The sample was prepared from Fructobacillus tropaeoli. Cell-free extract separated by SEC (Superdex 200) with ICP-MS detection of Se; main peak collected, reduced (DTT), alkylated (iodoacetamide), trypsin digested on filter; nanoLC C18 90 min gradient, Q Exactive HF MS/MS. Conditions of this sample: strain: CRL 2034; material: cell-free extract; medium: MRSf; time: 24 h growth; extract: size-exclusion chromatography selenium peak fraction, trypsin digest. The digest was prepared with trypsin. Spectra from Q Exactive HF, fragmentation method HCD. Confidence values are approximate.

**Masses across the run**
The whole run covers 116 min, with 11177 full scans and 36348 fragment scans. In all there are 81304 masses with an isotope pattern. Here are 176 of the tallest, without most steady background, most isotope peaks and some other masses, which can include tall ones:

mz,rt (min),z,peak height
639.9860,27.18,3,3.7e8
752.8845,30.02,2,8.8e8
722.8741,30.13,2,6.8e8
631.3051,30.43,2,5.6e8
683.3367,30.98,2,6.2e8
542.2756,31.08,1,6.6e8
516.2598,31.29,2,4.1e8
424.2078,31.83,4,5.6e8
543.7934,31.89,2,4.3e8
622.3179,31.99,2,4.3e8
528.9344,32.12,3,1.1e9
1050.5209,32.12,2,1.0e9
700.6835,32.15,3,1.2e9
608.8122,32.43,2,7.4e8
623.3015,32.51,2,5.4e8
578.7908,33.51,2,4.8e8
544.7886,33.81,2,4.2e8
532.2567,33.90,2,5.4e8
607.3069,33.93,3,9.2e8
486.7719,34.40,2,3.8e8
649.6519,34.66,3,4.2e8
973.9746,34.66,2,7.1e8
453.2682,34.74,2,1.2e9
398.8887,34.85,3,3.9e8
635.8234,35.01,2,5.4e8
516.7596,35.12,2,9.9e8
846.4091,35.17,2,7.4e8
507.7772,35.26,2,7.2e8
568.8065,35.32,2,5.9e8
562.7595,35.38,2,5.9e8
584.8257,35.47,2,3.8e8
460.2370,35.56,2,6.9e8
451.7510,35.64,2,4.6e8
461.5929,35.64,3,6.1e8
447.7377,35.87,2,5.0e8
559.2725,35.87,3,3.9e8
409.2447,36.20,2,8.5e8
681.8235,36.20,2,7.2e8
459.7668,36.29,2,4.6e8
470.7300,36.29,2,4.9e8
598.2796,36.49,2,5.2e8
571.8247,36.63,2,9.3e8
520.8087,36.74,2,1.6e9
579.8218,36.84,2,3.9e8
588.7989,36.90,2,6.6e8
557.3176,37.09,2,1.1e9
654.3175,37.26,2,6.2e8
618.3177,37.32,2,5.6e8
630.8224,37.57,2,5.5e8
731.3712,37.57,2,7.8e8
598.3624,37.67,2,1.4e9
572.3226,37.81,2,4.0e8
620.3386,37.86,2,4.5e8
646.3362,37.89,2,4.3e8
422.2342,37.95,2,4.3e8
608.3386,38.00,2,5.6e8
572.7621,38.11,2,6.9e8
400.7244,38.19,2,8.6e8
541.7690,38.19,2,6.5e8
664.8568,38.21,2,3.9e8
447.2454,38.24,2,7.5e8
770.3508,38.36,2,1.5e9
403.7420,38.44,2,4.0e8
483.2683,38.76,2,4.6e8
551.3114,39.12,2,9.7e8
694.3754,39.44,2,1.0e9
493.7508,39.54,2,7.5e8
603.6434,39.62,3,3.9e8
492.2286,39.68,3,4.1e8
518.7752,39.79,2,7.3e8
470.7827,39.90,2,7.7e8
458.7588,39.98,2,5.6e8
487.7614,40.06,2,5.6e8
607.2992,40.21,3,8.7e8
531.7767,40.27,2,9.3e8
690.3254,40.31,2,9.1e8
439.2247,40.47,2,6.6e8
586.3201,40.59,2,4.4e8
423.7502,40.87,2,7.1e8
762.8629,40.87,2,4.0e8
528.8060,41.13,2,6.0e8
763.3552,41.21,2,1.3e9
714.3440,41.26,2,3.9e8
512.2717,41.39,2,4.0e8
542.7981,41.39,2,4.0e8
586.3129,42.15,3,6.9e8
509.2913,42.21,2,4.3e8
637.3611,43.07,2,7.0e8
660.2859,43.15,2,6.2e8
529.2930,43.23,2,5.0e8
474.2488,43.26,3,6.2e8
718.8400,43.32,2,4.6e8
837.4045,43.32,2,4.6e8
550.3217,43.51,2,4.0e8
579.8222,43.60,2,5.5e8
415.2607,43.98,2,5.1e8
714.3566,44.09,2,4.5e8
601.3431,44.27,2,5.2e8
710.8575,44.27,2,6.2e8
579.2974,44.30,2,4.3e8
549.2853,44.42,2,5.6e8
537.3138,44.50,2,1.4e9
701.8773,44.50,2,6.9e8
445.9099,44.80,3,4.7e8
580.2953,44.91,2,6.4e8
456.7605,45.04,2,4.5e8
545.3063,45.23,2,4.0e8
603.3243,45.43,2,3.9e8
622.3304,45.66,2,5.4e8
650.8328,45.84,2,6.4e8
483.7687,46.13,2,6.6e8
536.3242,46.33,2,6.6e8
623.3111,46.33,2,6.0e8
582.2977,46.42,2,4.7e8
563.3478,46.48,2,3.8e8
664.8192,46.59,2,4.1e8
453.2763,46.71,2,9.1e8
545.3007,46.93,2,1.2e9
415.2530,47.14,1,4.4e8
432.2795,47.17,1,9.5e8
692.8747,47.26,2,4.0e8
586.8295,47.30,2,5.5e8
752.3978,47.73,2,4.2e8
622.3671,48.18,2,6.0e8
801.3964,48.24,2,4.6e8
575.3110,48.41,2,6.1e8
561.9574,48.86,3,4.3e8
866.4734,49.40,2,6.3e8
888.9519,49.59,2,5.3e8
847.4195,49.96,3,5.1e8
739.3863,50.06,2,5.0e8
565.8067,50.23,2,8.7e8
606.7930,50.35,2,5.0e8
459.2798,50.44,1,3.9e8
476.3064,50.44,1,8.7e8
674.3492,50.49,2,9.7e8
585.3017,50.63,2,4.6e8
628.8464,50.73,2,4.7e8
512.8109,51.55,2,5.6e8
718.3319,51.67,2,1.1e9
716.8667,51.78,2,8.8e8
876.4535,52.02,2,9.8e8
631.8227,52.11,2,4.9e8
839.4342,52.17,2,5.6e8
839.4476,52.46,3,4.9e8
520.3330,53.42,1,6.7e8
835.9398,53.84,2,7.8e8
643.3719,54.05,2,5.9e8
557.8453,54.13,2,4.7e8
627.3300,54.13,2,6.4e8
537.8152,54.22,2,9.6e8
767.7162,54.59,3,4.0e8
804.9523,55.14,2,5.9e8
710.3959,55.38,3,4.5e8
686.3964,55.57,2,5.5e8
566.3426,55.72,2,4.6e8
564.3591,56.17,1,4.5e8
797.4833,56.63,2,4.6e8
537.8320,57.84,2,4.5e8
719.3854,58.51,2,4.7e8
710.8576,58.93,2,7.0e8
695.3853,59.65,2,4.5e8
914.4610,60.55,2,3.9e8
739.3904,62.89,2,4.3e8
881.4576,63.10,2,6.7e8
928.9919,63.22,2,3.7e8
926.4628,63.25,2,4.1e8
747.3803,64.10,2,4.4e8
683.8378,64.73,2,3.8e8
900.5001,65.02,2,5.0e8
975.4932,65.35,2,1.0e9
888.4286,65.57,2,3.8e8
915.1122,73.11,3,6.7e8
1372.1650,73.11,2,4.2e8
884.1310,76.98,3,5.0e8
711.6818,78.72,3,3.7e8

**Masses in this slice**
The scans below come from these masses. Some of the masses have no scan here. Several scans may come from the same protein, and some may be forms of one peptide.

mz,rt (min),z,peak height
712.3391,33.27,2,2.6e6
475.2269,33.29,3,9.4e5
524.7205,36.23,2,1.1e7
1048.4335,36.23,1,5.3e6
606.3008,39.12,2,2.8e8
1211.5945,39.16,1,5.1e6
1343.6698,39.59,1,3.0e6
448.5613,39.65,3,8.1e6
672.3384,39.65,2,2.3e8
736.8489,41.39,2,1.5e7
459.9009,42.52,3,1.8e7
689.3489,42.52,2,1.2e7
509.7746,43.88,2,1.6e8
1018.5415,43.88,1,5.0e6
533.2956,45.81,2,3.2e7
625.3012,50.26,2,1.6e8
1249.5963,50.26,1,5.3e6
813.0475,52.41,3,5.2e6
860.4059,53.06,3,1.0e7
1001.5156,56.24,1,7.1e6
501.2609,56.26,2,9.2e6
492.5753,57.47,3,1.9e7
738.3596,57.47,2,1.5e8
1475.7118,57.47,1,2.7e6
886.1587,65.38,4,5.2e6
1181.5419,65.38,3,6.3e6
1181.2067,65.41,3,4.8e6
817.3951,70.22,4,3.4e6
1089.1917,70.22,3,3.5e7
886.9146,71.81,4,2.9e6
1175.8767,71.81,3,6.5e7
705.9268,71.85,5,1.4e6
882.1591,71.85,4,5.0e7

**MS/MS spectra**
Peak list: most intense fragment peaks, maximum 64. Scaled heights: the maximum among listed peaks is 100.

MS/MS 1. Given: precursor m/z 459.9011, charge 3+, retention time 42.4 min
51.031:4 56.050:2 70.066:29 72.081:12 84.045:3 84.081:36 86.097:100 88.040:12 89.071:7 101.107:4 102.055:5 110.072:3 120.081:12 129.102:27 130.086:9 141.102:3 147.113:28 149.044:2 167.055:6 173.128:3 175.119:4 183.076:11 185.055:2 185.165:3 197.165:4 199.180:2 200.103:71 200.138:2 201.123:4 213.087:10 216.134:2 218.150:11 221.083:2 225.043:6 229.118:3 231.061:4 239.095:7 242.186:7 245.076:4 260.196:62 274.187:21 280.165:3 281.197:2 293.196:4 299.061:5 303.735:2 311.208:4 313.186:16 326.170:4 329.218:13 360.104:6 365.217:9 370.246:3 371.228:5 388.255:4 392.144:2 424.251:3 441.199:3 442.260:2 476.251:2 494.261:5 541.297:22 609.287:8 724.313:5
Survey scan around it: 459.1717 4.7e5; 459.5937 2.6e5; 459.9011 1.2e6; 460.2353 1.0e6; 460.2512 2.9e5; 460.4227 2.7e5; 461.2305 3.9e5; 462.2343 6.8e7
Assignment: KSLPDLDDEFAK - 0.99
Source protein: Trigger factor (tig, A0A3F3GZ32)
What each peak is: 147.11 = y1 | 218.15 = y2 | 365.22 = y3 | 494.26 = y4 | 609.29 = y5 | 724.31 = y6 | 216.13 = b2 | 329.22 = b3 | 541.30 = b5 | 129.10 = y1-H2O | 130.09 = y1-NH3 | 200.14 = y2-H2O | 201.12 = y2-NH3 | 476.25 = y4-H2O | 311.21 = b3-H2O | 101.11 = a1 | 326.17 = int. LPD | 360.10 = int. DDE | 392.14 = int. DEF | 441.20 = int. PDLD | 70.07 = imm. P | 84.05 = imm. E-H2O | 84.08 = imm. K-NH3 | 86.10 = imm. L/I | 88.04 = imm. D | 102.06 = imm. E | 120.08 = imm. F

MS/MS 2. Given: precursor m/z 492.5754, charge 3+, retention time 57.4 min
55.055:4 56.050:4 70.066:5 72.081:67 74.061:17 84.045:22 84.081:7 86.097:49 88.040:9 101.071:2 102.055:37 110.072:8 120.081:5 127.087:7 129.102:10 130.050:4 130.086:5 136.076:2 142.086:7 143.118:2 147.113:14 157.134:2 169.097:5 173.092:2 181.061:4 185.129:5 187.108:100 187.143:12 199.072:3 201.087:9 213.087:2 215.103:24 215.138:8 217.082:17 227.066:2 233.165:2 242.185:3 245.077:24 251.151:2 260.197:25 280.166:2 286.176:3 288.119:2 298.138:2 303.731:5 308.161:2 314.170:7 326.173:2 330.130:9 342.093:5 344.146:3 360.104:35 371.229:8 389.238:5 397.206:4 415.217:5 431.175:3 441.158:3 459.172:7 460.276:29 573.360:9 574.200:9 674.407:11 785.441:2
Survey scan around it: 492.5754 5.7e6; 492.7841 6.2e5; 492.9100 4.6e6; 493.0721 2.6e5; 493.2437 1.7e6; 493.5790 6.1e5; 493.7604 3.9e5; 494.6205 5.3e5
Assignment: DVDEDVETLAELK - 0.99
Source protein: Trigger factor (tig, A0A3F3GZ32)
What each peak is: 147.11 = y1 | 74.06 = y1(2+) | 260.20 = y2 | 389.24 = y3 | 460.28 = y4 | 573.36 = y5 | 674.41 = y6 | 215.10 = b2 | 330.13 = b3 | 459.17 = b4 | 574.20 = b5 | 129.10 = y1-H2O | 130.09 = y1-NH3 | 242.19 = y2-H2O | 371.23 = y3-H2O | 785.44 = y7-H2O | 441.16 = b4-H2O | 88.04 = a1 | 187.11 = a2 | 431.18 = a4 | 157.13 = int. LA-CO | 173.09 = int. AE-CO | 185.13 = int. LA | 187.14 = int. TL-CO | 201.09 = int. AE | 215.14 = int. TL | 217.08 = int. DE-CO | 227.07 = int. DE-H2O | 245.08 = int. DE | 286.18 = int. TLA | 314.17 = int. LAE | 342.09 = int. DED-H2O | 344.15 = int. VDE | 360.10 = int. DED | 415.22 = int. ETLA | 72.08 = imm. V | 84.05 = imm. E-H2O | 84.08 = imm. K-NH3 | 86.10 = imm. L/I | 102.06 = imm. E

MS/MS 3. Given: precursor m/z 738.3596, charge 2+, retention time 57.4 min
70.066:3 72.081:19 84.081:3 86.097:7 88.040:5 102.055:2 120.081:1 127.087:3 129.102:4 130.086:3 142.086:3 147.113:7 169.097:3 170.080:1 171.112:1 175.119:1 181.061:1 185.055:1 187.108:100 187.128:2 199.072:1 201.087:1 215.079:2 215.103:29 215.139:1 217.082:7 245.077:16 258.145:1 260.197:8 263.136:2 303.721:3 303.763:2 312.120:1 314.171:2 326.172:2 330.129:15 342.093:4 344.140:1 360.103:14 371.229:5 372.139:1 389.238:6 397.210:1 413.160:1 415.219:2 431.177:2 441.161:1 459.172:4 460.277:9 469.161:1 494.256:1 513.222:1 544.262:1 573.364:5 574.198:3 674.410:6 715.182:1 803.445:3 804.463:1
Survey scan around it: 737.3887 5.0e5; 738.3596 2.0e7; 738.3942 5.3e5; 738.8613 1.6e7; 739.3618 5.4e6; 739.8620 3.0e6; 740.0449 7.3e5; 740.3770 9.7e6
Same neutral mass as scan 2, in a different charge state and at about the same time. Shared peaks include that scan's b4, b5, y1, y2, y3, y4, y5 and y6.
Assignment: DVDEDVETLAELK - 0.99
Source protein: Trigger factor (tig, A0A3F3GZ32)
What each peak is: 147.11 = y1 | 260.20 = y2 | 389.24 = y3 | 460.28 = y4 | 573.36 = y5 | 674.41 = y6 | 803.45 = y7 | 215.10 = b2 | 330.13 = b3 | 459.17 = b4 | 574.20 = b5 | 129.10 = y1-H2O | 130.09 = y1-NH3 | 371.23 = y3-H2O | 312.12 = b3-H2O | 441.16 = b4-H2O | 88.04 = a1 | 187.11 = a2 | 431.18 = a4 | 201.09 = int. AE | 215.14 = int. TL | 217.08 = int. DE-CO | 245.08 = int. DE | 314.17 = int. LAE | 342.09 = int. DED-H2O | 360.10 = int. DED | 415.22 = int. ETLA | 72.08 = imm. V | 84.08 = imm. K-NH3 | 86.10 = imm. L/I | 102.06 = imm. E

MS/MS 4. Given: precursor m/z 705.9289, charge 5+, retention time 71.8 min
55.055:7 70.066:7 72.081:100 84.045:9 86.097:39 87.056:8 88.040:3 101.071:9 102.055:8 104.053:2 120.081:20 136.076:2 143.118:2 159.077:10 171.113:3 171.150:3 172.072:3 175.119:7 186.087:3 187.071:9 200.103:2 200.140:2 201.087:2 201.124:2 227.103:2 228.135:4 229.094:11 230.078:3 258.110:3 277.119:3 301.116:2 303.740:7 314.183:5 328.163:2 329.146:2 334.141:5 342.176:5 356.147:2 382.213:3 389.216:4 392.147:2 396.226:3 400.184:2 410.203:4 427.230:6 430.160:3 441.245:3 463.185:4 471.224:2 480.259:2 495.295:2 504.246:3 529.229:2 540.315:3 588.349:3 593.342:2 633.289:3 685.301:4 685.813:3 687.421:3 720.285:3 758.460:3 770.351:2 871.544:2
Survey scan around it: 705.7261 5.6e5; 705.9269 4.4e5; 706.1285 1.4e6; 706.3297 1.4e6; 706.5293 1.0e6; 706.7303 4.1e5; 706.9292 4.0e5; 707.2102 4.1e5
Assignment: DAFEDAAVQAAVDNAEVVGGNLPEEMIHEDVDR - 0.90
Source protein: Trigger factor (tig, A0A3F3GZ32)
What each peak is: 175.12 = y1 | 389.22 = y3 | 504.25 = y4 | 633.29 = y5 | 770.35 = y6 | 685.30 = y11(2+) | 187.07 = b2 | 334.14 = b3 | 463.19 = b4 | 720.29 = b7 | 88.04 = a1 | 159.08 = a2 | 143.12 = int. AV-CO | 171.11 = int. AV | 172.07 = int. GN | 186.09 = int. NA | 200.10 = int. QA | 200.14 = int. VQ-CO | 201.09 = int. AE | 227.10 = int. PE | 228.14 = int. VQ | 229.09 = int. GGN | 230.08 = int. DN | 258.11 = int. DAA | 277.12 = int. FE | 301.12 = int. DNA | 328.16 = int. VGGN | 329.15 = int. VDN | 342.18 = int. GGNL | 356.15 = int. PEE | 382.21 = int. GNLP | 392.15 = int. FED | 400.18 = int. AVDN | 430.16 = int. DNAE | 70.07 = imm. P | 72.08 = imm. V | 84.05 = imm. E-H2O | 86.10 = imm. L/I | 87.06 = imm. N | 101.07 = imm. Q | 102.06 = imm. E | 104.05 = imm. M | 120.08 = imm. F

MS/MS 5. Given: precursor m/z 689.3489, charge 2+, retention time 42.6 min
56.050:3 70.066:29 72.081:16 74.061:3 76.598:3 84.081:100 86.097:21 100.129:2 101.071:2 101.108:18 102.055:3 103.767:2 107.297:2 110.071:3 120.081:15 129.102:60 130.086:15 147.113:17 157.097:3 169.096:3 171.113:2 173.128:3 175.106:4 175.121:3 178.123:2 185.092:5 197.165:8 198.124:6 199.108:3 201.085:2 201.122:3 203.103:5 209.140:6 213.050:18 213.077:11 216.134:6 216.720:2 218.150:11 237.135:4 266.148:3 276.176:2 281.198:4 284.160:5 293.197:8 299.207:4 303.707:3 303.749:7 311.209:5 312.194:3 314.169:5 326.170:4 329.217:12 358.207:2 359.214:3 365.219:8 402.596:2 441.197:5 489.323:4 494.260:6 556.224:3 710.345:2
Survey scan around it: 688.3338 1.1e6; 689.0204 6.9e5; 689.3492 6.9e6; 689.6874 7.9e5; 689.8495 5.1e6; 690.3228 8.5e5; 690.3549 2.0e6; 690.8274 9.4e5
Same neutral mass as scan 1, at another charge and at about the same time. The peaks in common include scan 1's b2, b3, y1, y2, y3 and y4.
Assignment: KSLPDLDDEFAK - 0.99
Source protein: Trigger factor (tig, A0A3F3GZ32)
What each peak is: 147.11 = y1 | 218.15 = y2 | 365.22 = y3 | 494.26 = y4 | 216.13 = b2 | 329.22 = b3 | 129.10 = y1-H2O | 130.09 = y1-NH3 | 201.12 = y2-NH3 | 198.12 = b2-H2O | 199.11 = b2-NH3 | 311.21 = b3-H2O | 312.19 = b3-NH3 | 101.11 = a1 | 326.17 = int. LPD | 441.20 = int. PDLD | 556.22 = int. PDLDD | 70.07 = imm. P | 84.08 = imm. K-NH3 | 86.10 = imm. L/I | 102.06 = imm. E | 120.08 = imm. F

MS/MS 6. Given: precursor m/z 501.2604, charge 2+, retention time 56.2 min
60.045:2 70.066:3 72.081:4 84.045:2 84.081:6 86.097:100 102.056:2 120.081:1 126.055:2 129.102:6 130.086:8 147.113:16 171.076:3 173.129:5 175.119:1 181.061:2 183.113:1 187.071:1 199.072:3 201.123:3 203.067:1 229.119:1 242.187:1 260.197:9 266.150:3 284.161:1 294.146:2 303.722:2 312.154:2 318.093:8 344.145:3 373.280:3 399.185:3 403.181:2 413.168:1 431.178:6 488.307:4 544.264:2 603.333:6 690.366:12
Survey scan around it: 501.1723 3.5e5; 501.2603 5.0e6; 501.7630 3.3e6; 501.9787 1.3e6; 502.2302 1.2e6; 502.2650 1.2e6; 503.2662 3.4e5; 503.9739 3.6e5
Assignment: [Gln->pyro-Glu]-QSLSDDLLK - 0.99
Source protein: Trigger factor (tig, A0A3F3GZ32)
What each peak is: 147.11 = y1 | 260.20 = y2 | 373.28 = y3 | 488.31 = y4 | 603.33 = y5 | 690.37 = y6 | 199.07 = b2 | 312.15 = b3 | 399.19 = b4 | 129.10 = y1-H2O | 130.09 = y1-NH3 | 242.19 = y2-H2O | 181.06 = b2-H2O | 294.15 = b3-H2O | 84.05 = a1 | 171.08 = a2 | 284.16 = a3 | 173.13 = int. SL-CO | 183.11 = int. SL-H2O | 201.12 = int. SL | 203.07 = int. SD | 229.12 = int. DL | 318.09 = int. SDD | 344.15 = int. DDL | 403.18 = int. SLSD | 431.18 = int. LSDD | 60.05 = imm. S | 84.08 = imm. K-NH3 | 86.10 = imm. L/I

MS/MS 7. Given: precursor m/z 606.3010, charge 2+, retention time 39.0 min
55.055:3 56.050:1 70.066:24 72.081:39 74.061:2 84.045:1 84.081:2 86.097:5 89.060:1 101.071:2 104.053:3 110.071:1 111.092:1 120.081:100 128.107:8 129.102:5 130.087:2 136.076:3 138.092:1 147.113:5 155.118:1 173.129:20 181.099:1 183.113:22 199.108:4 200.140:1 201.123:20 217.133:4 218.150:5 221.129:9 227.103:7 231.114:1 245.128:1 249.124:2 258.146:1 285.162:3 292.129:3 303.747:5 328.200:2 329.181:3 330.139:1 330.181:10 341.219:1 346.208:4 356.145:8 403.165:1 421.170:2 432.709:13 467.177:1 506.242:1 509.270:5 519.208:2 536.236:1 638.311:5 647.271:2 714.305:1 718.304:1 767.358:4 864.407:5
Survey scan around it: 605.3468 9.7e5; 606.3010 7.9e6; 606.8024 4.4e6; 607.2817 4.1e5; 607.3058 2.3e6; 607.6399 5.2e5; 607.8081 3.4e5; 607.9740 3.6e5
Assignment: VTFPEEYQAK - 0.99
Source protein: Trigger factor (tig, A0A3F3GZ32)
What each peak is: 147.11 = y1 | 218.15 = y2 | 346.21 = y3 | 509.27 = y4 | 638.31 = y5 | 767.36 = y6 | 864.41 = y7 | 432.71 = y7(2+) | 506.24 = y8(2+) | 201.12 = b2 | 129.10 = y1-H2O | 130.09 = y1-NH3 | 200.14 = y2-H2O | 328.20 = y3-H2O | 329.18 = y3-NH3 | 183.11 = b2-H2O | 330.18 = b3-H2O | 173.13 = a2 | 199.11 = int. PE-CO | 217.13 = int. FP-CO | 221.13 = int. TF-CO | 227.10 = int. PE | 231.11 = int. TF-H2O | 245.13 = int. FP | 249.12 = int. TF | 292.13 = int. YQ | 356.15 = int. PEE | 421.17 = int. EYQ | 519.21 = int. PEEY | 718.30 = int. PEEYQA | 70.07 = imm. P | 72.08 = imm. V | 74.06 = imm. T | 84.05 = imm. E-H2O | 84.08 = imm. K-NH3 | 101.07 = imm. Q | 120.08 = imm. F | 136.08 = imm. Y

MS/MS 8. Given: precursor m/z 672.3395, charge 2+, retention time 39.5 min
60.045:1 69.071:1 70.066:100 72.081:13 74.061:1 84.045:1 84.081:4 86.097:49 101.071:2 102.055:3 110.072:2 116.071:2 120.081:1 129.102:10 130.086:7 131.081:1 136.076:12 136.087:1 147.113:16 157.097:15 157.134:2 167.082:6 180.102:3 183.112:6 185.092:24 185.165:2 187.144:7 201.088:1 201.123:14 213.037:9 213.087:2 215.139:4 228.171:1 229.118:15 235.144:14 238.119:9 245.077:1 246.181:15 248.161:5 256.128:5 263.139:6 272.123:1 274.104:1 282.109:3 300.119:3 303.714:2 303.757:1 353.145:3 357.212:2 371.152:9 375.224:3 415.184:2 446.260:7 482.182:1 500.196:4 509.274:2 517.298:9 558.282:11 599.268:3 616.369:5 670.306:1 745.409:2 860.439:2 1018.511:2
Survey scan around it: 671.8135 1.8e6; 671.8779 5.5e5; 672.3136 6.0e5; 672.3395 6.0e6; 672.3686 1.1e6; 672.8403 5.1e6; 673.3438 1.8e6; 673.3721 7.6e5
Assignment: IDPSADEVAAEVK - 0.99
Source protein: Trigger factor (tig, A0A3F3GZ32)
What each peak is: 147.11 = y1 | 246.18 = y2 | 375.22 = y3 | 446.26 = y4 | 517.30 = y5 | 616.37 = y6 | 745.41 = y7 | 860.44 = y8 | 1018.51 = y10 | 558.28 = y11(2+) | 229.12 = b2 | 599.27 = b6 | 129.10 = y1-H2O | 130.09 = y1-NH3 | 228.17 = y2-H2O | 357.21 = y3-H2O | 201.12 = a2 | 157.10 = int. PS-CO | 167.08 = int. PS-H2O | 185.09 = int. PS | 201.09 = int. AE | 213.09 = int. DP | 238.12 = int. PSA-H2O | 245.08 = int. DE | 256.13 = int. PSA | 272.12 = int. AAE | 274.10 = int. SAD | 282.11 = int. DPS-H2O | 300.12 = int. DPS | 415.18 = int. ADEV | 500.20 = int. PSADE | 60.05 = imm. S | 70.07 = imm. P | 72.08 = imm. V | 84.05 = imm. E-H2O | 84.08 = imm. K-NH3 | 86.10 = imm. L/I | 102.06 = imm. E

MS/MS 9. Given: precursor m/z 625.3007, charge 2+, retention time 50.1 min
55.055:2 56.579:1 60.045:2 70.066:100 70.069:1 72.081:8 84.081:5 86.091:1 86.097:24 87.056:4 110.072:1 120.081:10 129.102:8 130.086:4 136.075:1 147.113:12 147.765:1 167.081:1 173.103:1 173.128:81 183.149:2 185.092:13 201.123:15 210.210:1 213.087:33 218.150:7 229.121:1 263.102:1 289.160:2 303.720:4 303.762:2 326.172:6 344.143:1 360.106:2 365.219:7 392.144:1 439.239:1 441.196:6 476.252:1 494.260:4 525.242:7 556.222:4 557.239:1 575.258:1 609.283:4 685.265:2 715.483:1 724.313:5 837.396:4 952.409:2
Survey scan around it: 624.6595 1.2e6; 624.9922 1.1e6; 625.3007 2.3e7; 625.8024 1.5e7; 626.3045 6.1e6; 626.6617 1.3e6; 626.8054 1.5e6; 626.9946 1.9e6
Against scan 1, this peptide measures about 128.09 Da lighter. The peaks in common include that scan's y1, y2, y3, y4, y5 and y6. Moved by the same mass: that scan's b3 to 201.12 (b2 here).
Assignment: SLPDLDDEFAK - 0.99
Source protein: Trigger factor (tig, A0A3F3GZ32)
What each peak is: 147.11 = y1 | 218.15 = y2 | 365.22 = y3 | 494.26 = y4 | 609.28 = y5 | 724.31 = y6 | 837.40 = y7 | 525.24 = y9(2+) | 201.12 = b2 | 129.10 = y1-H2O | 130.09 = y1-NH3 | 476.25 = y4-H2O | 60.05 = a1 | 173.13 = a2 | 185.09 = int. PD-CO | 213.09 = int. PD | 326.17 = int. LPD | 344.14 = int. DLD | 360.11 = int. DDE | 392.14 = int. DEF | 441.20 = int. PDLD | 556.22 = int. PDLDD | 685.27 = int. PDLDDE | 70.07 = imm. P | 84.08 = imm. K-NH3 | 86.10 = imm. L/I | 120.08 = imm. F

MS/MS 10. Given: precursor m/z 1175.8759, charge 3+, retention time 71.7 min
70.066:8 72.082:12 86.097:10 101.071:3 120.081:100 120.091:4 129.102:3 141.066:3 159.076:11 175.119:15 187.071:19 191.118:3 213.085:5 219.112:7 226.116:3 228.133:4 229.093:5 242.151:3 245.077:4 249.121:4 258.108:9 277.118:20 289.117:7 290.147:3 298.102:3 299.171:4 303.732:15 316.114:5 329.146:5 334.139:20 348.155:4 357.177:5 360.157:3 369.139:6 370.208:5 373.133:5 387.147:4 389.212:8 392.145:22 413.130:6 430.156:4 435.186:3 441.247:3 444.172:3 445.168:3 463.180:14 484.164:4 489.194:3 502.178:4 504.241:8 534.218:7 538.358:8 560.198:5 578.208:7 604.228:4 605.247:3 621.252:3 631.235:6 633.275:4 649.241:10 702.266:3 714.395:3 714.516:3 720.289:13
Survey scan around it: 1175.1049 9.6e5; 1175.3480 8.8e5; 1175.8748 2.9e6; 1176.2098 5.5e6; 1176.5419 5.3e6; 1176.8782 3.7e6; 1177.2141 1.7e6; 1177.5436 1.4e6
The same neutral mass as scan 4, in a different charge state and at about the same time. Shared peaks include scan 4's b2, b3, b4, b7, y1, y3, y4 and y5.
Assignment: DAFEDAAVQAAVDNAEVVGGNLPEEMIHEDVDR - 0.90
Source protein: Trigger factor (tig, A0A3F3GZ32)
What each peak is: 175.12 = y1 | 290.15 = y2 | 389.21 = y3 | 504.24 = y4 | 633.28 = y5 | 187.07 = b2 | 334.14 = b3 | 463.18 = b4 | 578.21 = b5 | 649.24 = b6 | 720.29 = b7 | 445.17 = b4-H2O | 560.20 = b5-H2O | 631.24 = b6-H2O | 702.27 = b7-H2O | 159.08 = a2 | 435.19 = a4 | 621.25 = a6 | 191.12 = int. AF-CO | 219.11 = int. AF | 228.13 = int. VQ | 229.09 = int. GGN | 242.15 = int. AAV | 245.08 = int. ED | 249.12 = int. FE-CO | 258.11 = int. DAA | 277.12 = int. FE | 298.10 = int. EDA-H2O | 299.17 = int. AVQ | 316.11 = int. EDA | 329.15 = int. VDN | 348.16 = int. AFE | 357.18 = int. DAAV | 370.21 = int. AAVQ | 387.15 = int. EDAA | 392.15 = int. FED | 430.16 = int. DNAE | 70.07 = imm. P | 72.08 = imm. V | 86.10 = imm. L/I | 101.07 = imm. Q | 120.08 = imm. F

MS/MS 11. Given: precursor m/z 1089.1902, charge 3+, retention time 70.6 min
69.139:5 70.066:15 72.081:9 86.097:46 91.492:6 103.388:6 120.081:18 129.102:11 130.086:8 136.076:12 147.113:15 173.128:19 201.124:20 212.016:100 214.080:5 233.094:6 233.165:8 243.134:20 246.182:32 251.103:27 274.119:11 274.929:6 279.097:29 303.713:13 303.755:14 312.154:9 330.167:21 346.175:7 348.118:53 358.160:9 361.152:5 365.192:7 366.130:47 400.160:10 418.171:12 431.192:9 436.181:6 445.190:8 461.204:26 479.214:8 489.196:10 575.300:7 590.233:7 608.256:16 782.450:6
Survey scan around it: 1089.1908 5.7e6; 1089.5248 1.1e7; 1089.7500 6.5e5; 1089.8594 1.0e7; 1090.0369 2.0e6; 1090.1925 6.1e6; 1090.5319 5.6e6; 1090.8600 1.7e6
Assignment: DYSLELGSGSFIPGFEDQLVGHVAGDDVDVK - 0.60
Source protein: Trigger factor (tig, A0A3F3GZ32), if the peptide is right
What each peak is: 147.11 = y1 | 246.18 = y2 | 575.30 = y5 | 279.10 = b2 | 366.13 = b3 | 479.21 = b4 | 608.26 = b5 | 129.10 = y1-H2O | 130.09 = y1-NH3 | 348.12 = b3-H2O | 461.20 = b4-H2O | 251.10 = a2 | 173.13 = int. SL-CO | 201.12 = int. SL | 243.13 = int. LE | 312.15 = int. SLE-H2O | 330.17 = int. SLE | 365.19 = int. GHVA | 431.19 = int. PGFE | 70.07 = imm. P | 72.08 = imm. V | 86.10 = imm. L/I | 120.08 = imm. F | 136.08 = imm. Y

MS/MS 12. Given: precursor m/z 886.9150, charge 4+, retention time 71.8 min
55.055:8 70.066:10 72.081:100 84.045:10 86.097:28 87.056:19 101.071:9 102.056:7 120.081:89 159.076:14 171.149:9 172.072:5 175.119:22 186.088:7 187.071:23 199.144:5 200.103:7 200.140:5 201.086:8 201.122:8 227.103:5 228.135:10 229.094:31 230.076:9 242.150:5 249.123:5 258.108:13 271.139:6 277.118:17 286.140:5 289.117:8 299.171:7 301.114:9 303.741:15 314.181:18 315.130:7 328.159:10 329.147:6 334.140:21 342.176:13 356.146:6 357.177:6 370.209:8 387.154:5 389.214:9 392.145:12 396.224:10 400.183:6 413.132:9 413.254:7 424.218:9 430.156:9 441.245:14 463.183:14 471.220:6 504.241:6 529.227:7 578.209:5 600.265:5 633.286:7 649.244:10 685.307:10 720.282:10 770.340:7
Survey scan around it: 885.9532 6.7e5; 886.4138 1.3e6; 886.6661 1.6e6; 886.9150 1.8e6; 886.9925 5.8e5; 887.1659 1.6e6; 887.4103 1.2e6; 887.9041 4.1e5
Assignment: DAFEDAAVQAAVDNAEVVGGNLPEEM[Oxidation]IHEDVDR selected as M+3 - 0.80
Source protein: Trigger factor (tig, A0A3F3GZ32), if the peptide is right
What each peak is: 175.12 = y1 | 389.21 = y3 | 504.24 = y4 | 633.29 = y5 | 770.34 = y6 | 187.07 = b2 | 334.14 = b3 | 463.18 = b4 | 578.21 = b5 | 649.24 = b6 | 720.28 = b7 | 159.08 = a2 | 171.15 = int. VV-CO | 172.07 = int. GN | 186.09 = int. NA | 199.14 = int. VV | 200.10 = int. QA | 200.14 = int. VQ-CO | 201.09 = int. AE | 227.10 = int. PE | 228.14 = int. VQ | 229.09 = int. GGN | 230.08 = int. DN | 242.15 = int. AAV | 249.12 = int. FE-CO | 258.11 = int. DAA | 271.14 = int. QAA | 277.12 = int. FE | 286.14 = int. AVD | 299.17 = int. AVQ | 301.11 = int. DNA | 315.13 = int. NAE | 328.16 = int. VGGN | 329.15 = int. VDN | 342.18 = int. GGNL | 356.15 = int. PEE | 357.18 = int. DAAV | 370.21 = int. AAVQ | 387.15 = int. EDAA | 392.15 = int. FED | 400.18 = int. AVDN | 430.16 = int. DNAE | 70.07 = imm. P | 72.08 = imm. V | 84.05 = imm. E-H2O | 86.10 = imm. L/I | 87.06 = imm. N | 101.07 = imm. Q | 102.06 = imm. E | 120.08 = imm. F

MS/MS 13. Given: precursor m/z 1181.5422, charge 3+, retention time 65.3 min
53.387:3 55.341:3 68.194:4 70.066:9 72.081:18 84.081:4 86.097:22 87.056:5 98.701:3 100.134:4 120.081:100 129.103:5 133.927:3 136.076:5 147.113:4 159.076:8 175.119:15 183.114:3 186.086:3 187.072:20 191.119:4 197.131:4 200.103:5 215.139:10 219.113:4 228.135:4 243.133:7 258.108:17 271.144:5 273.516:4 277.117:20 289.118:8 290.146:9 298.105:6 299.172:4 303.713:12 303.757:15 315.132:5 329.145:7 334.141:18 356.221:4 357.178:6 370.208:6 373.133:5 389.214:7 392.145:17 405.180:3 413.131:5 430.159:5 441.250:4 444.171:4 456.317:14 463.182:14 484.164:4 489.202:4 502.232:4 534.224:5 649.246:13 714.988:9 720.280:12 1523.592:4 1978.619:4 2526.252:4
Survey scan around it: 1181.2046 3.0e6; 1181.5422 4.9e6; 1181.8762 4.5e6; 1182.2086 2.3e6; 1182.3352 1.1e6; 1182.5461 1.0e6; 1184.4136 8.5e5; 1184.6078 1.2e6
Assignment: DAFEDAAVQAAVDNAEVVGGNLPEEM[Oxidation]IHEDVDR selected as M+1 - 0.85
Source protein: Trigger factor (tig, A0A3F3GZ32)
What each peak is: 175.12 = y1 | 290.15 = y2 | 389.21 = y3 | 187.07 = b2 | 334.14 = b3 | 463.18 = b4 | 649.25 = b6 | 720.28 = b7 | 159.08 = a2 | 186.09 = int. NA | 191.12 = int. AF-CO | 200.10 = int. QA | 219.11 = int. AF | 228.14 = int. VQ | 258.11 = int. DAA | 277.12 = int. FE | 299.17 = int. AVQ | 315.13 = int. NAE | 329.15 = int. VDN | 357.18 = int. DAAV | 370.21 = int. AAVQ | 392.15 = int. FED | 430.16 = int. DNAE | 70.07 = imm. P | 72.08 = imm. V | 86.10 = imm. L/I | 87.06 = imm. N | 120.08 = imm. F

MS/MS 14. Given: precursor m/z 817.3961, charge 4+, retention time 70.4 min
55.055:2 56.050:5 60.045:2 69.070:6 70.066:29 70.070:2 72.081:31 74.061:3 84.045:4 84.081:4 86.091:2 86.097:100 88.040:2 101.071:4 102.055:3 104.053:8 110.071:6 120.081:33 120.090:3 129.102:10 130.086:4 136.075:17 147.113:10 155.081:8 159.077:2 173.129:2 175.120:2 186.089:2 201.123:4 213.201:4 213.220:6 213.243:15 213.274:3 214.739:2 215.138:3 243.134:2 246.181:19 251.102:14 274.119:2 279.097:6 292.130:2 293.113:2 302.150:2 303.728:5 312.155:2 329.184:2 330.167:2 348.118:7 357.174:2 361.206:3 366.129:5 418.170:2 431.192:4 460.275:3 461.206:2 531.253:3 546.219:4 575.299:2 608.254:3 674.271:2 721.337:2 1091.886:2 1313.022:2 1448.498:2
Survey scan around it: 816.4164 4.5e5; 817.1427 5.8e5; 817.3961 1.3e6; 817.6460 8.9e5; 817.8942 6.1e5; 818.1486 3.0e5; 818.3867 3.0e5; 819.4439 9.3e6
Assignment: DYSLELGSGSFIPGFEDQLVGHVAGDDVDVK selected as M+1 - 0.90
Source protein: Trigger factor (tig, A0A3F3GZ32)
What each peak is: 147.11 = y1 | 74.06 = y1(2+) | 246.18 = y2 | 361.21 = y3 | 460.28 = y4 | 575.30 = y5 | 279.10 = b2 | 366.13 = b3 | 608.25 = b5 | 721.34 = b6 | 129.10 = y1-H2O | 130.09 = y1-NH3 | 348.12 = b3-H2O | 461.21 = b4-H2O | 88.04 = a1 | 251.10 = a2 | 155.08 = int. PG | 173.13 = int. SL-CO | 201.12 = int. SL | 215.14 = int. LE-CO | 243.13 = int. LE | 274.12 = int. GSF-H2O | 292.13 = int. GSF | 302.15 = int. PGF | 312.16 = int. SLE-H2O | 330.17 = int. SLE | 357.17 = int. DQL | 431.19 = int. PGFE | 546.22 = int. PGFED | 674.27 = int. PGFEDQ | 60.05 = imm. S | 70.07 = imm. P | 72.08 = imm. V | 84.05 = imm. E-H2O | 84.08 = imm. K-NH3 | 86.10 = imm. L/I | 101.07 = imm. Q | 102.06 = imm. E | 110.07 = imm. H | 120.08 = imm. F | 136.08 = imm. Y

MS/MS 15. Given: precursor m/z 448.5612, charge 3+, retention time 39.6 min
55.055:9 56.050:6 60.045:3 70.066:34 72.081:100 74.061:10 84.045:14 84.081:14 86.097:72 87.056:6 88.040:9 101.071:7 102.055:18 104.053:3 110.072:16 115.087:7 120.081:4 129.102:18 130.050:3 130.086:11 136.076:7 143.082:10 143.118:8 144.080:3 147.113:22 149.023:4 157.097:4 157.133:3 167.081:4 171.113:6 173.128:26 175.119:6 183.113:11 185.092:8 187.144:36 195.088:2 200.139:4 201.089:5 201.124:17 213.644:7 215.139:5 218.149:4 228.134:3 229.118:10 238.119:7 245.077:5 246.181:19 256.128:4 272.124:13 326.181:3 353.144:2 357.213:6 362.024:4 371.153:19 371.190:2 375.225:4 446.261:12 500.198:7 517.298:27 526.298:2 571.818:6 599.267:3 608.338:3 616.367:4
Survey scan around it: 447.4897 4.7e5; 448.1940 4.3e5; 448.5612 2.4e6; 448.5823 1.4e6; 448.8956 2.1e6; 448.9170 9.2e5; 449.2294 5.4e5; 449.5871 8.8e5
The same neutral mass as scan 8, in a different charge state and at about the same time. Shared peaks include scan 8's b2, b6, y1, y2, y3, y4, y5 and y6.
Assignment: IDPSADEVAAEVK - 0.99
Source protein: Trigger factor (tig, A0A3F3GZ32)
What each peak is: 147.11 = y1 | 74.06 = y1(2+) | 246.18 = y2 | 375.23 = y3 | 446.26 = y4 | 517.30 = y5 | 616.37 = y6 | 229.12 = b2 | 599.27 = b6 | 129.10 = y1-H2O | 130.09 = y1-NH3 | 357.21 = y3-H2O | 201.12 = a2 | 115.09 = int. AA-CO | 143.08 = int. AA | 143.12 = int. VA-CO | 157.10 = int. PS-CO | 167.08 = int. PS-H2O | 171.11 = int. VA | 185.09 = int. PS | 201.09 = int. AE | 238.12 = int. PSA-H2O | 245.08 = int. DE | 256.13 = int. PSA | 272.12 = int. AAE | 371.19 = int. EVAA | 500.20 = int. PSADE | 60.05 = imm. S | 70.07 = imm. P | 72.08 = imm. V | 84.05 = imm. E-H2O | 84.08 = imm. K-NH3 | 86.10 = imm. L/I | 88.04 = imm. D | 102.06 = imm. E

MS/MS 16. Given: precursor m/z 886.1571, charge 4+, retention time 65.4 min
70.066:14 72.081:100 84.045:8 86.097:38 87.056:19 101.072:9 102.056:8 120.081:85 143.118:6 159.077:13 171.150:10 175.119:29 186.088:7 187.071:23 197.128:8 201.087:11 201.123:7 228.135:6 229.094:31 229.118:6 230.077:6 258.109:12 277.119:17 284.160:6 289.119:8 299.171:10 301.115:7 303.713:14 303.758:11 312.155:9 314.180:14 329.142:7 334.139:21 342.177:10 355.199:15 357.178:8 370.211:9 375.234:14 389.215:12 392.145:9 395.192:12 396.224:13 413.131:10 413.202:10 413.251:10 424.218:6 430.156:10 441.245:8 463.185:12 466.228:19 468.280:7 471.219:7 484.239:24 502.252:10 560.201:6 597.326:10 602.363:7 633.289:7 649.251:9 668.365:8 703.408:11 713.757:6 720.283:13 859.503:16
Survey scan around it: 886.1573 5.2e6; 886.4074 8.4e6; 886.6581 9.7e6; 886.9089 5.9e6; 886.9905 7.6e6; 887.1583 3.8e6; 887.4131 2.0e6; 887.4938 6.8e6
Relative to scan 4, the neutral mass is about 15.99 Da heavier. Recurring here: that scan's b2, b3, b4, b7, y1, y3 and y5.
Assignment: DAFEDAAVQAAVDNAEVVGGNLPEEM[Oxidation]IHEDVDR - 0.90
Source protein: Trigger factor (tig, A0A3F3GZ32)
What each peak is: 175.12 = y1 | 389.22 = y3 | 633.29 = y5 | 187.07 = b2 | 334.14 = b3 | 463.19 = b4 | 649.25 = b6 | 720.28 = b7 | 560.20 = b5-H2O | 159.08 = a2 | 186.09 = int. NA | 201.09 = int. AE | 201.12 = int. EV-CO | 228.14 = int. VQ | 229.09 = int. GGN | 229.12 = int. EV | 230.08 = int. DN | 258.11 = int. DAA | 277.12 = int. FE | 299.17 = int. AVQ | 301.12 = int. DNA | 342.18 = int. GGNL | 357.18 = int. DAAV | 370.21 = int. AAVQ | 392.15 = int. FED | 430.16 = int. DNAE | 70.07 = imm. P | 72.08 = imm. V | 84.05 = imm. E-H2O | 86.10 = imm. L/I | 87.06 = imm. N | 101.07 = imm. Q | 102.06 = imm. E | 120.08 = imm. F
Probably mixed in: ESLTALAEVGVTNLSLR (2+, m/z 886.99): 375.23 = y3 | 502.25 = b5 | 602.36 = y5 | 703.41 = y6 | 859.50 = y8

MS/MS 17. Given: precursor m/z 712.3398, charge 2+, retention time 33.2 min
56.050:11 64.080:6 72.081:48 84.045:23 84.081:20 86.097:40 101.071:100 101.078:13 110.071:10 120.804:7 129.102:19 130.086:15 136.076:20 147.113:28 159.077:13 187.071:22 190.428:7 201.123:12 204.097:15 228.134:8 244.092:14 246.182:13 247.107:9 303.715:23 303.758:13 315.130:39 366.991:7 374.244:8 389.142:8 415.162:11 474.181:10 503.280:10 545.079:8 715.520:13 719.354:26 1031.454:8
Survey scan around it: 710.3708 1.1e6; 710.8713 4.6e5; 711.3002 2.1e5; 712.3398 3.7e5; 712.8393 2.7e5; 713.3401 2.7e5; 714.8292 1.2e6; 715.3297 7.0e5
Assignment: ADQYNISEEQVK - 0.99
Source protein: Trigger factor (tig, A0A3F3GZ32)
What each peak is: 147.11 = y1 | 246.18 = y2 | 374.24 = y3 | 503.28 = y4 | 719.35 = y6 | 187.07 = b2 | 315.13 = b3 | 129.10 = y1-H2O | 130.09 = y1-NH3 | 159.08 = a2 | 201.12 = int. IS | 228.13 = int. NI | 244.09 = int. DQ | 474.18 = int. SEEQ | 72.08 = imm. V | 84.05 = imm. E-H2O | 84.08 = imm. K-NH3 | 86.10 = imm. L/I | 101.07 = imm. Q | 136.08 = imm. Y

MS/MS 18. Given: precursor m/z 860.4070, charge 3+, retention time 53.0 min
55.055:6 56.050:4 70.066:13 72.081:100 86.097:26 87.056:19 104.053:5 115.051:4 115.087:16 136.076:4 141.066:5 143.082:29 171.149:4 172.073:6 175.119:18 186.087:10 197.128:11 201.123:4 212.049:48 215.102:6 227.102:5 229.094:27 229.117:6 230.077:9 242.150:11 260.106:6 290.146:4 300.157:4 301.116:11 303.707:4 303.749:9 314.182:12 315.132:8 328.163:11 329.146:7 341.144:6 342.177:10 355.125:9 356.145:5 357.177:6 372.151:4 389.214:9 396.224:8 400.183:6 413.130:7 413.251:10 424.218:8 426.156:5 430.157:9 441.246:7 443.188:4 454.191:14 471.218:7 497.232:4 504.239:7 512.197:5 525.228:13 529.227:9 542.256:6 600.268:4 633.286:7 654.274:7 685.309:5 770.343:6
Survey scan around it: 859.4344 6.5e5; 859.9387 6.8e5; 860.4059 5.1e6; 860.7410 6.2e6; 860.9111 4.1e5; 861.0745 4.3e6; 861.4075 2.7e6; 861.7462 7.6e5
Against scan 10, this peptide measures about 946.41 Da lighter. Shared peaks include that scan's y1, y2, y3, y4 and y5.
Assignment: AAVDNAEVVGGNLPEEMIHEDVDR - 0.99
Source protein: Trigger factor (tig, A0A3F3GZ32)
What each peak is: 175.12 = y1 | 290.15 = y2 | 389.21 = y3 | 504.24 = y4 | 633.29 = y5 | 770.34 = y6 | 685.31 = y11(2+) | 143.08 = b2 | 242.15 = b3 | 357.18 = b4 | 471.22 = b5 | 542.26 = b6 | 454.19 = b5-NH3 | 525.23 = b6-NH3 | 654.27 = b7-NH3 | 115.09 = a2 | 115.05 = int. GG | 172.07 = int. GN | 186.09 = int. NA | 201.12 = int. EV-CO | 215.10 = int. VD | 227.10 = int. PE | 229.09 = int. GGN | 229.12 = int. EV | 230.08 = int. DN | 300.16 = int. AEV | 301.12 = int. DNA | 315.13 = int. NAE | 328.16 = int. VGGN | 329.15 = int. VDN | 342.18 = int. GGNL | 356.15 = int. PEE | 400.18 = int. AVDN | 430.16 = int. DNAE | 600.27 = int. PEEMI | 70.07 = imm. P | 72.08 = imm. V | 86.10 = imm. L/I | 87.06 = imm. N | 104.05 = imm. M

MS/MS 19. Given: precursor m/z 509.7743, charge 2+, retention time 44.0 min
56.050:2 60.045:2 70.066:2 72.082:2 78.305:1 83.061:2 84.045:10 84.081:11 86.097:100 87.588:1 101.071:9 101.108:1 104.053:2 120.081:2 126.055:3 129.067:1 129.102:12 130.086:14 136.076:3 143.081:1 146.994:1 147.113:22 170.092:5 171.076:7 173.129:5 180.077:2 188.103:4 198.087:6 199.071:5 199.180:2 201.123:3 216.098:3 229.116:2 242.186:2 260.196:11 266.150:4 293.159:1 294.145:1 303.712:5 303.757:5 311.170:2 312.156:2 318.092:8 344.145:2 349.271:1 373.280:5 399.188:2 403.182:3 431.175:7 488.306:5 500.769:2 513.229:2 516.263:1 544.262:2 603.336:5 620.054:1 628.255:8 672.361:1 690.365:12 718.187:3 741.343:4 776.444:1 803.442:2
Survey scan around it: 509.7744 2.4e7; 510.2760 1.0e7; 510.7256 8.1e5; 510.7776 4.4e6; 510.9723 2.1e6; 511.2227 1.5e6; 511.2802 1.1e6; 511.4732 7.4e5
Relative to scan 6, this peptide measures about 17.03 Da heavier. Recurring here: scan 6's y1, y2, y3, y4, y5 and y6. Moved by the same mass: scan 6's b2 to 216.10.
Assignment: QSLSDDLLK - 0.99
Source protein: Trigger factor (tig, A0A3F3GZ32)
What each peak is: 147.11 = y1 | 260.20 = y2 | 373.28 = y3 | 488.31 = y4 | 603.34 = y5 | 690.37 = y6 | 803.44 = y7 | 216.10 = b2 | 129.10 = y1-H2O | 130.09 = y1-NH3 | 242.19 = y2-H2O | 672.36 = y6-H2O | 198.09 = b2-H2O | 199.07 = b2-NH3 | 311.17 = b3-H2O | 312.16 = b3-NH3 | 399.19 = b4-NH3 | 513.23 = b5-H2O | 628.26 = b6-H2O | 741.34 = b7-H2O | 101.07 = a1 | 188.10 = a2 | 500.77 = prec-H2O(2+) | 173.13 = int. SL-CO | 201.12 = int. SL | 229.12 = int. DL | 318.09 = int. SDD | 344.15 = int. DDL | 403.18 = int. SLSD | 431.18 = int. LSDD | 60.05 = imm. S | 84.05 = imm. Q-NH3 | 84.08 = imm. K-NH3 | 86.10 = imm. L/I | 101.11 = imm. K

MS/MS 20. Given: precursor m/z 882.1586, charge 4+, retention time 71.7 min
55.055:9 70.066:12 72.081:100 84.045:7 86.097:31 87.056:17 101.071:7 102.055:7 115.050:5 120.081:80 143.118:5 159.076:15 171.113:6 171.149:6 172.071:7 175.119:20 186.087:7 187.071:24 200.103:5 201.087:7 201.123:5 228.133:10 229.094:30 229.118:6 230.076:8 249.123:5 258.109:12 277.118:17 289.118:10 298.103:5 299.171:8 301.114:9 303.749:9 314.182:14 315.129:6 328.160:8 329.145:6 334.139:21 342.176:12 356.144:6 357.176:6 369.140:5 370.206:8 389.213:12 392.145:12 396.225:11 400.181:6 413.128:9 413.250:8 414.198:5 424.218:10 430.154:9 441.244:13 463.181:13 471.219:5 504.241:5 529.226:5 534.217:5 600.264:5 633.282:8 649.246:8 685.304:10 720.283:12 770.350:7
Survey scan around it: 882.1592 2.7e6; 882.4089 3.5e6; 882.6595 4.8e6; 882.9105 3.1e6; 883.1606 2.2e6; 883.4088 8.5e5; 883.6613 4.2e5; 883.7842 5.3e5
The same neutral mass as scan 10, in a different charge state and at about the same time. Recurring here: scan 10's b3, b4, b6, b7, y1, y3, y4 and y5.
Assignment: DAFEDAAVQAAVDNAEVVGGNLPEEMIHEDVDR - 0.90
Source protein: Trigger factor (tig, A0A3F3GZ32)
What each peak is: 175.12 = y1 | 389.21 = y3 | 504.24 = y4 | 633.28 = y5 | 770.35 = y6 | 685.30 = y11(2+) | 187.07 = b2 | 334.14 = b3 | 463.18 = b4 | 649.25 = b6 | 720.28 = b7 | 159.08 = a2 | 115.05 = int. GG | 143.12 = int. AV-CO | 171.11 = int. AV | 172.07 = int. GN | 186.09 = int. NA | 200.10 = int. QA | 201.09 = int. AE | 201.12 = int. EV-CO | 228.13 = int. VQ | 229.09 = int. GGN | 229.12 = int. EV | 230.08 = int. DN | 249.12 = int. FE-CO | 258.11 = int. DAA | 277.12 = int. FE | 299.17 = int. AVQ | 301.11 = int. DNA | 315.13 = int. NAE | 328.16 = int. VGGN | 329.15 = int. VDN | 342.18 = int. GGNL | 356.14 = int. PEE | 357.18 = int. DAAV | 370.21 = int. AAVQ | 392.15 = int. FED | 400.18 = int. AVDN | 414.20 = int. NAEV | 430.15 = int. DNAE | 70.07 = imm. P | 72.08 = imm. V | 84.05 = imm. E-H2O | 86.10 = imm. L/I | 87.06 = imm. N | 101.07 = imm. Q | 102.06 = imm. E | 120.08 = imm. F

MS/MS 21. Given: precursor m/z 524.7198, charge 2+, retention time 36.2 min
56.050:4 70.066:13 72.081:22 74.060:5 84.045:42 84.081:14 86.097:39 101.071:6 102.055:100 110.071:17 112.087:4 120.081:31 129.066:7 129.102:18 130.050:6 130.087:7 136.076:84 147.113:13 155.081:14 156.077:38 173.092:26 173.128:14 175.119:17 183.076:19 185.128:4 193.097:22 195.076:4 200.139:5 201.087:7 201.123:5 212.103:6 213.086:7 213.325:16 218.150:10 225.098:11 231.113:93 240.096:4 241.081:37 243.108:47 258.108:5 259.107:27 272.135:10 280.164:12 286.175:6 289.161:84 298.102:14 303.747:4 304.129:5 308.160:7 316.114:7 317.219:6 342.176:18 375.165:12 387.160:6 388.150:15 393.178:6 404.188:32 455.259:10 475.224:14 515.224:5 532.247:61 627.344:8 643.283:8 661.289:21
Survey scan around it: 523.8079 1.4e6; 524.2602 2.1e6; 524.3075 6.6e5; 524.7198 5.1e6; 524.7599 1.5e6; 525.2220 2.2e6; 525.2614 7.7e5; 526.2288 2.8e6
Assignment: [Gln->pyro-Glu]-QFEEGADNR - 0.99
Source protein: Trigger factor (tig, A0A3F3GZ32)
What each peak is: 175.12 = y1 | 289.16 = y2 | 404.19 = y3 | 475.22 = y4 | 532.25 = y5 | 661.29 = y6 | 259.11 = b2 | 388.15 = b3 | 272.14 = y2-NH3 | 387.16 = y3-NH3 | 515.22 = y5-NH3 | 643.28 = y6-H2O | 84.05 = a1 | 231.11 = a2 | 240.10 = int. EGA-H2O | 258.11 = int. EGA | 298.10 = int. EEG-H2O | 316.11 = int. EEG | 101.07 = imm. Q | 102.06 = imm. E | 112.09 = imm. R-NH3 | 120.08 = imm. F

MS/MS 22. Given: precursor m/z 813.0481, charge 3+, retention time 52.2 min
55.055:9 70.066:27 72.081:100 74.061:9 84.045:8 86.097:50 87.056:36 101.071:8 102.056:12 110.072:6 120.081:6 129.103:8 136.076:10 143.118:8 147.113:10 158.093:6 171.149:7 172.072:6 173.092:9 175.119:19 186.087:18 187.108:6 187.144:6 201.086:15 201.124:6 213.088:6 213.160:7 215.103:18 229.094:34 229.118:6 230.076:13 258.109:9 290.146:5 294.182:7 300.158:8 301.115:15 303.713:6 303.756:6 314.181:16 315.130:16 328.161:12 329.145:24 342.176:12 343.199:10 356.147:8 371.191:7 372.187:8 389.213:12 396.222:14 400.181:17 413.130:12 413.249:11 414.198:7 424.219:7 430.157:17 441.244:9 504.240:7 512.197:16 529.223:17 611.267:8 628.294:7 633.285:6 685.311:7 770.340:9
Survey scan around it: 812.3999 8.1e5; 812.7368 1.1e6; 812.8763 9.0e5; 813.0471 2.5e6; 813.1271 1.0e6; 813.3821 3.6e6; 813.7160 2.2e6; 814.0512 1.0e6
Relative to scan 18, the neutral mass is about 142.08 Da lighter. Shared peaks include scan 18's y1, y2, y3, y4, y5, y6 and y11(2+). Moved by the same mass: scan 18's b4 to 215.10 (b2 here), b5 to 329.15 (b3 here), b6 to 400.18 (b4 here).
Assignment: VDNAEVVGGNLPEEMIHEDVDR - 0.99
Source protein: Trigger factor (tig, A0A3F3GZ32)
What each peak is: 175.12 = y1 | 290.15 = y2 | 389.21 = y3 | 504.24 = y4 | 633.29 = y5 | 770.34 = y6 | 685.31 = y11(2+) | 215.10 = b2 | 329.15 = b3 | 400.18 = b4 | 529.22 = b5 | 628.29 = b6 | 158.09 = y1-NH3 | 372.19 = y3-NH3 | 512.20 = b5-NH3 | 611.27 = b6-NH3 | 187.11 = a2 | 172.07 = int. GN | 173.09 = int. AE-CO | 186.09 = int. NA | 201.09 = int. AE | 201.12 = int. EV-CO | 229.09 = int. GGN | 229.12 = int. EV | 230.08 = int. DN | 300.16 = int. AEV | 301.12 = int. DNA | 315.13 = int. NAE | 328.16 = int. VGGN | 342.18 = int. GGNL | 356.15 = int. PEE | 414.20 = int. NAEV | 430.16 = int. DNAE | 70.07 = imm. P | 72.08 = imm. V | 84.05 = imm. E-H2O | 86.10 = imm. L/I | 87.06 = imm. N | 102.06 = imm. E | 110.07 = imm. H

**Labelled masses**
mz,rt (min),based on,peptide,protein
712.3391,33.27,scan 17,ADQYNISEEQVK,tig
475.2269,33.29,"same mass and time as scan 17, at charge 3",ADQYNISEEQVK,tig
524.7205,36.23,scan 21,[Gln->pyro-Glu]-QFEEGADNR,tig
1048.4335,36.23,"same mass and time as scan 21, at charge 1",[Gln->pyro-Glu]-QFEEGADNR,tig
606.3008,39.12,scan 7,VTFPEEYQAK,tig
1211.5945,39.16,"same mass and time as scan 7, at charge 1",VTFPEEYQAK,tig
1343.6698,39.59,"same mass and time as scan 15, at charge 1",IDPSADEVAAEVK,tig
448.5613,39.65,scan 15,IDPSADEVAAEVK,tig
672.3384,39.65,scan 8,IDPSADEVAAEVK,tig
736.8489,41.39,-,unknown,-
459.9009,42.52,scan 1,KSLPDLDDEFAK,tig
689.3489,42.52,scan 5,KSLPDLDDEFAK,tig
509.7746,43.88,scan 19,QSLSDDLLK,tig
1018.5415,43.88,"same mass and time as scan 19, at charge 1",QSLSDDLLK,tig
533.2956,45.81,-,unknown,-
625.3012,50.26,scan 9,SLPDLDDEFAK,tig
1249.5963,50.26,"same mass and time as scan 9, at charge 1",SLPDLDDEFAK,tig
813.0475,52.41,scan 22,VDNAEVVGGNLPEEMIHEDVDR,tig
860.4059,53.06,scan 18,AAVDNAEVVGGNLPEEMIHEDVDR,tig
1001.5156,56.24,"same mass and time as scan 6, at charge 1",[Gln->pyro-Glu]-QSLSDDLLK,tig
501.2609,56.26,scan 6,[Gln->pyro-Glu]-QSLSDDLLK,tig
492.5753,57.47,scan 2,DVDEDVETLAELK,tig
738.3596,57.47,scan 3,DVDEDVETLAELK,tig
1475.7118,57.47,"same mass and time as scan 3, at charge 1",DVDEDVETLAELK,tig
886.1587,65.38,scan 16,DAFEDAAVQAAVDNAEVVGGNLPEEM[Oxidation]IHEDVDR,tig
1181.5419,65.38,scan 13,DAFEDAAVQAAVDNAEVVGGNLPEEM[Oxidation]IHEDVDR selected as M+1,tig
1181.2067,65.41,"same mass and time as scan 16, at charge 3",DAFEDAAVQAAVDNAEVVGGNLPEEM[Oxidation]IHEDVDR,tig
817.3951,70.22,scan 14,DYSLELGSGSFIPGFEDQLVGHVAGDDVDVK selected as M+1,tig
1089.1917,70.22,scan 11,DYSLELGSGSFIPGFEDQLVGHVAGDDVDVK (uncertain),"tig, if the peptide is right"
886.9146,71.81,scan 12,DAFEDAAVQAAVDNAEVVGGNLPEEM[Oxidation]IHEDVDR selected as M+3 (uncertain),"tig, if the peptide is right"
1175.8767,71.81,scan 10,DAFEDAAVQAAVDNAEVVGGNLPEEMIHEDVDR,tig
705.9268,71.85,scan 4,DAFEDAAVQAAVDNAEVVGGNLPEEMIHEDVDR,tig
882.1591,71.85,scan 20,DAFEDAAVQAAVDNAEVVGGNLPEEMIHEDVDR,tig

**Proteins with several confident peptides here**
- Scans 1, 2, 3, 4, 5, 6, 7, 8, 9, 10, 13, 14, 15, 16, 17, 18, 19, 20, 21 and 22: 12 peptides of Trigger factor (tig, A0A3F3GZ32). These scans cover residues 187-227, 246-270, 287-319, 352-360, 376-388 and 391-411 of its 430 residues. Scans 11 and 12 may belong here too.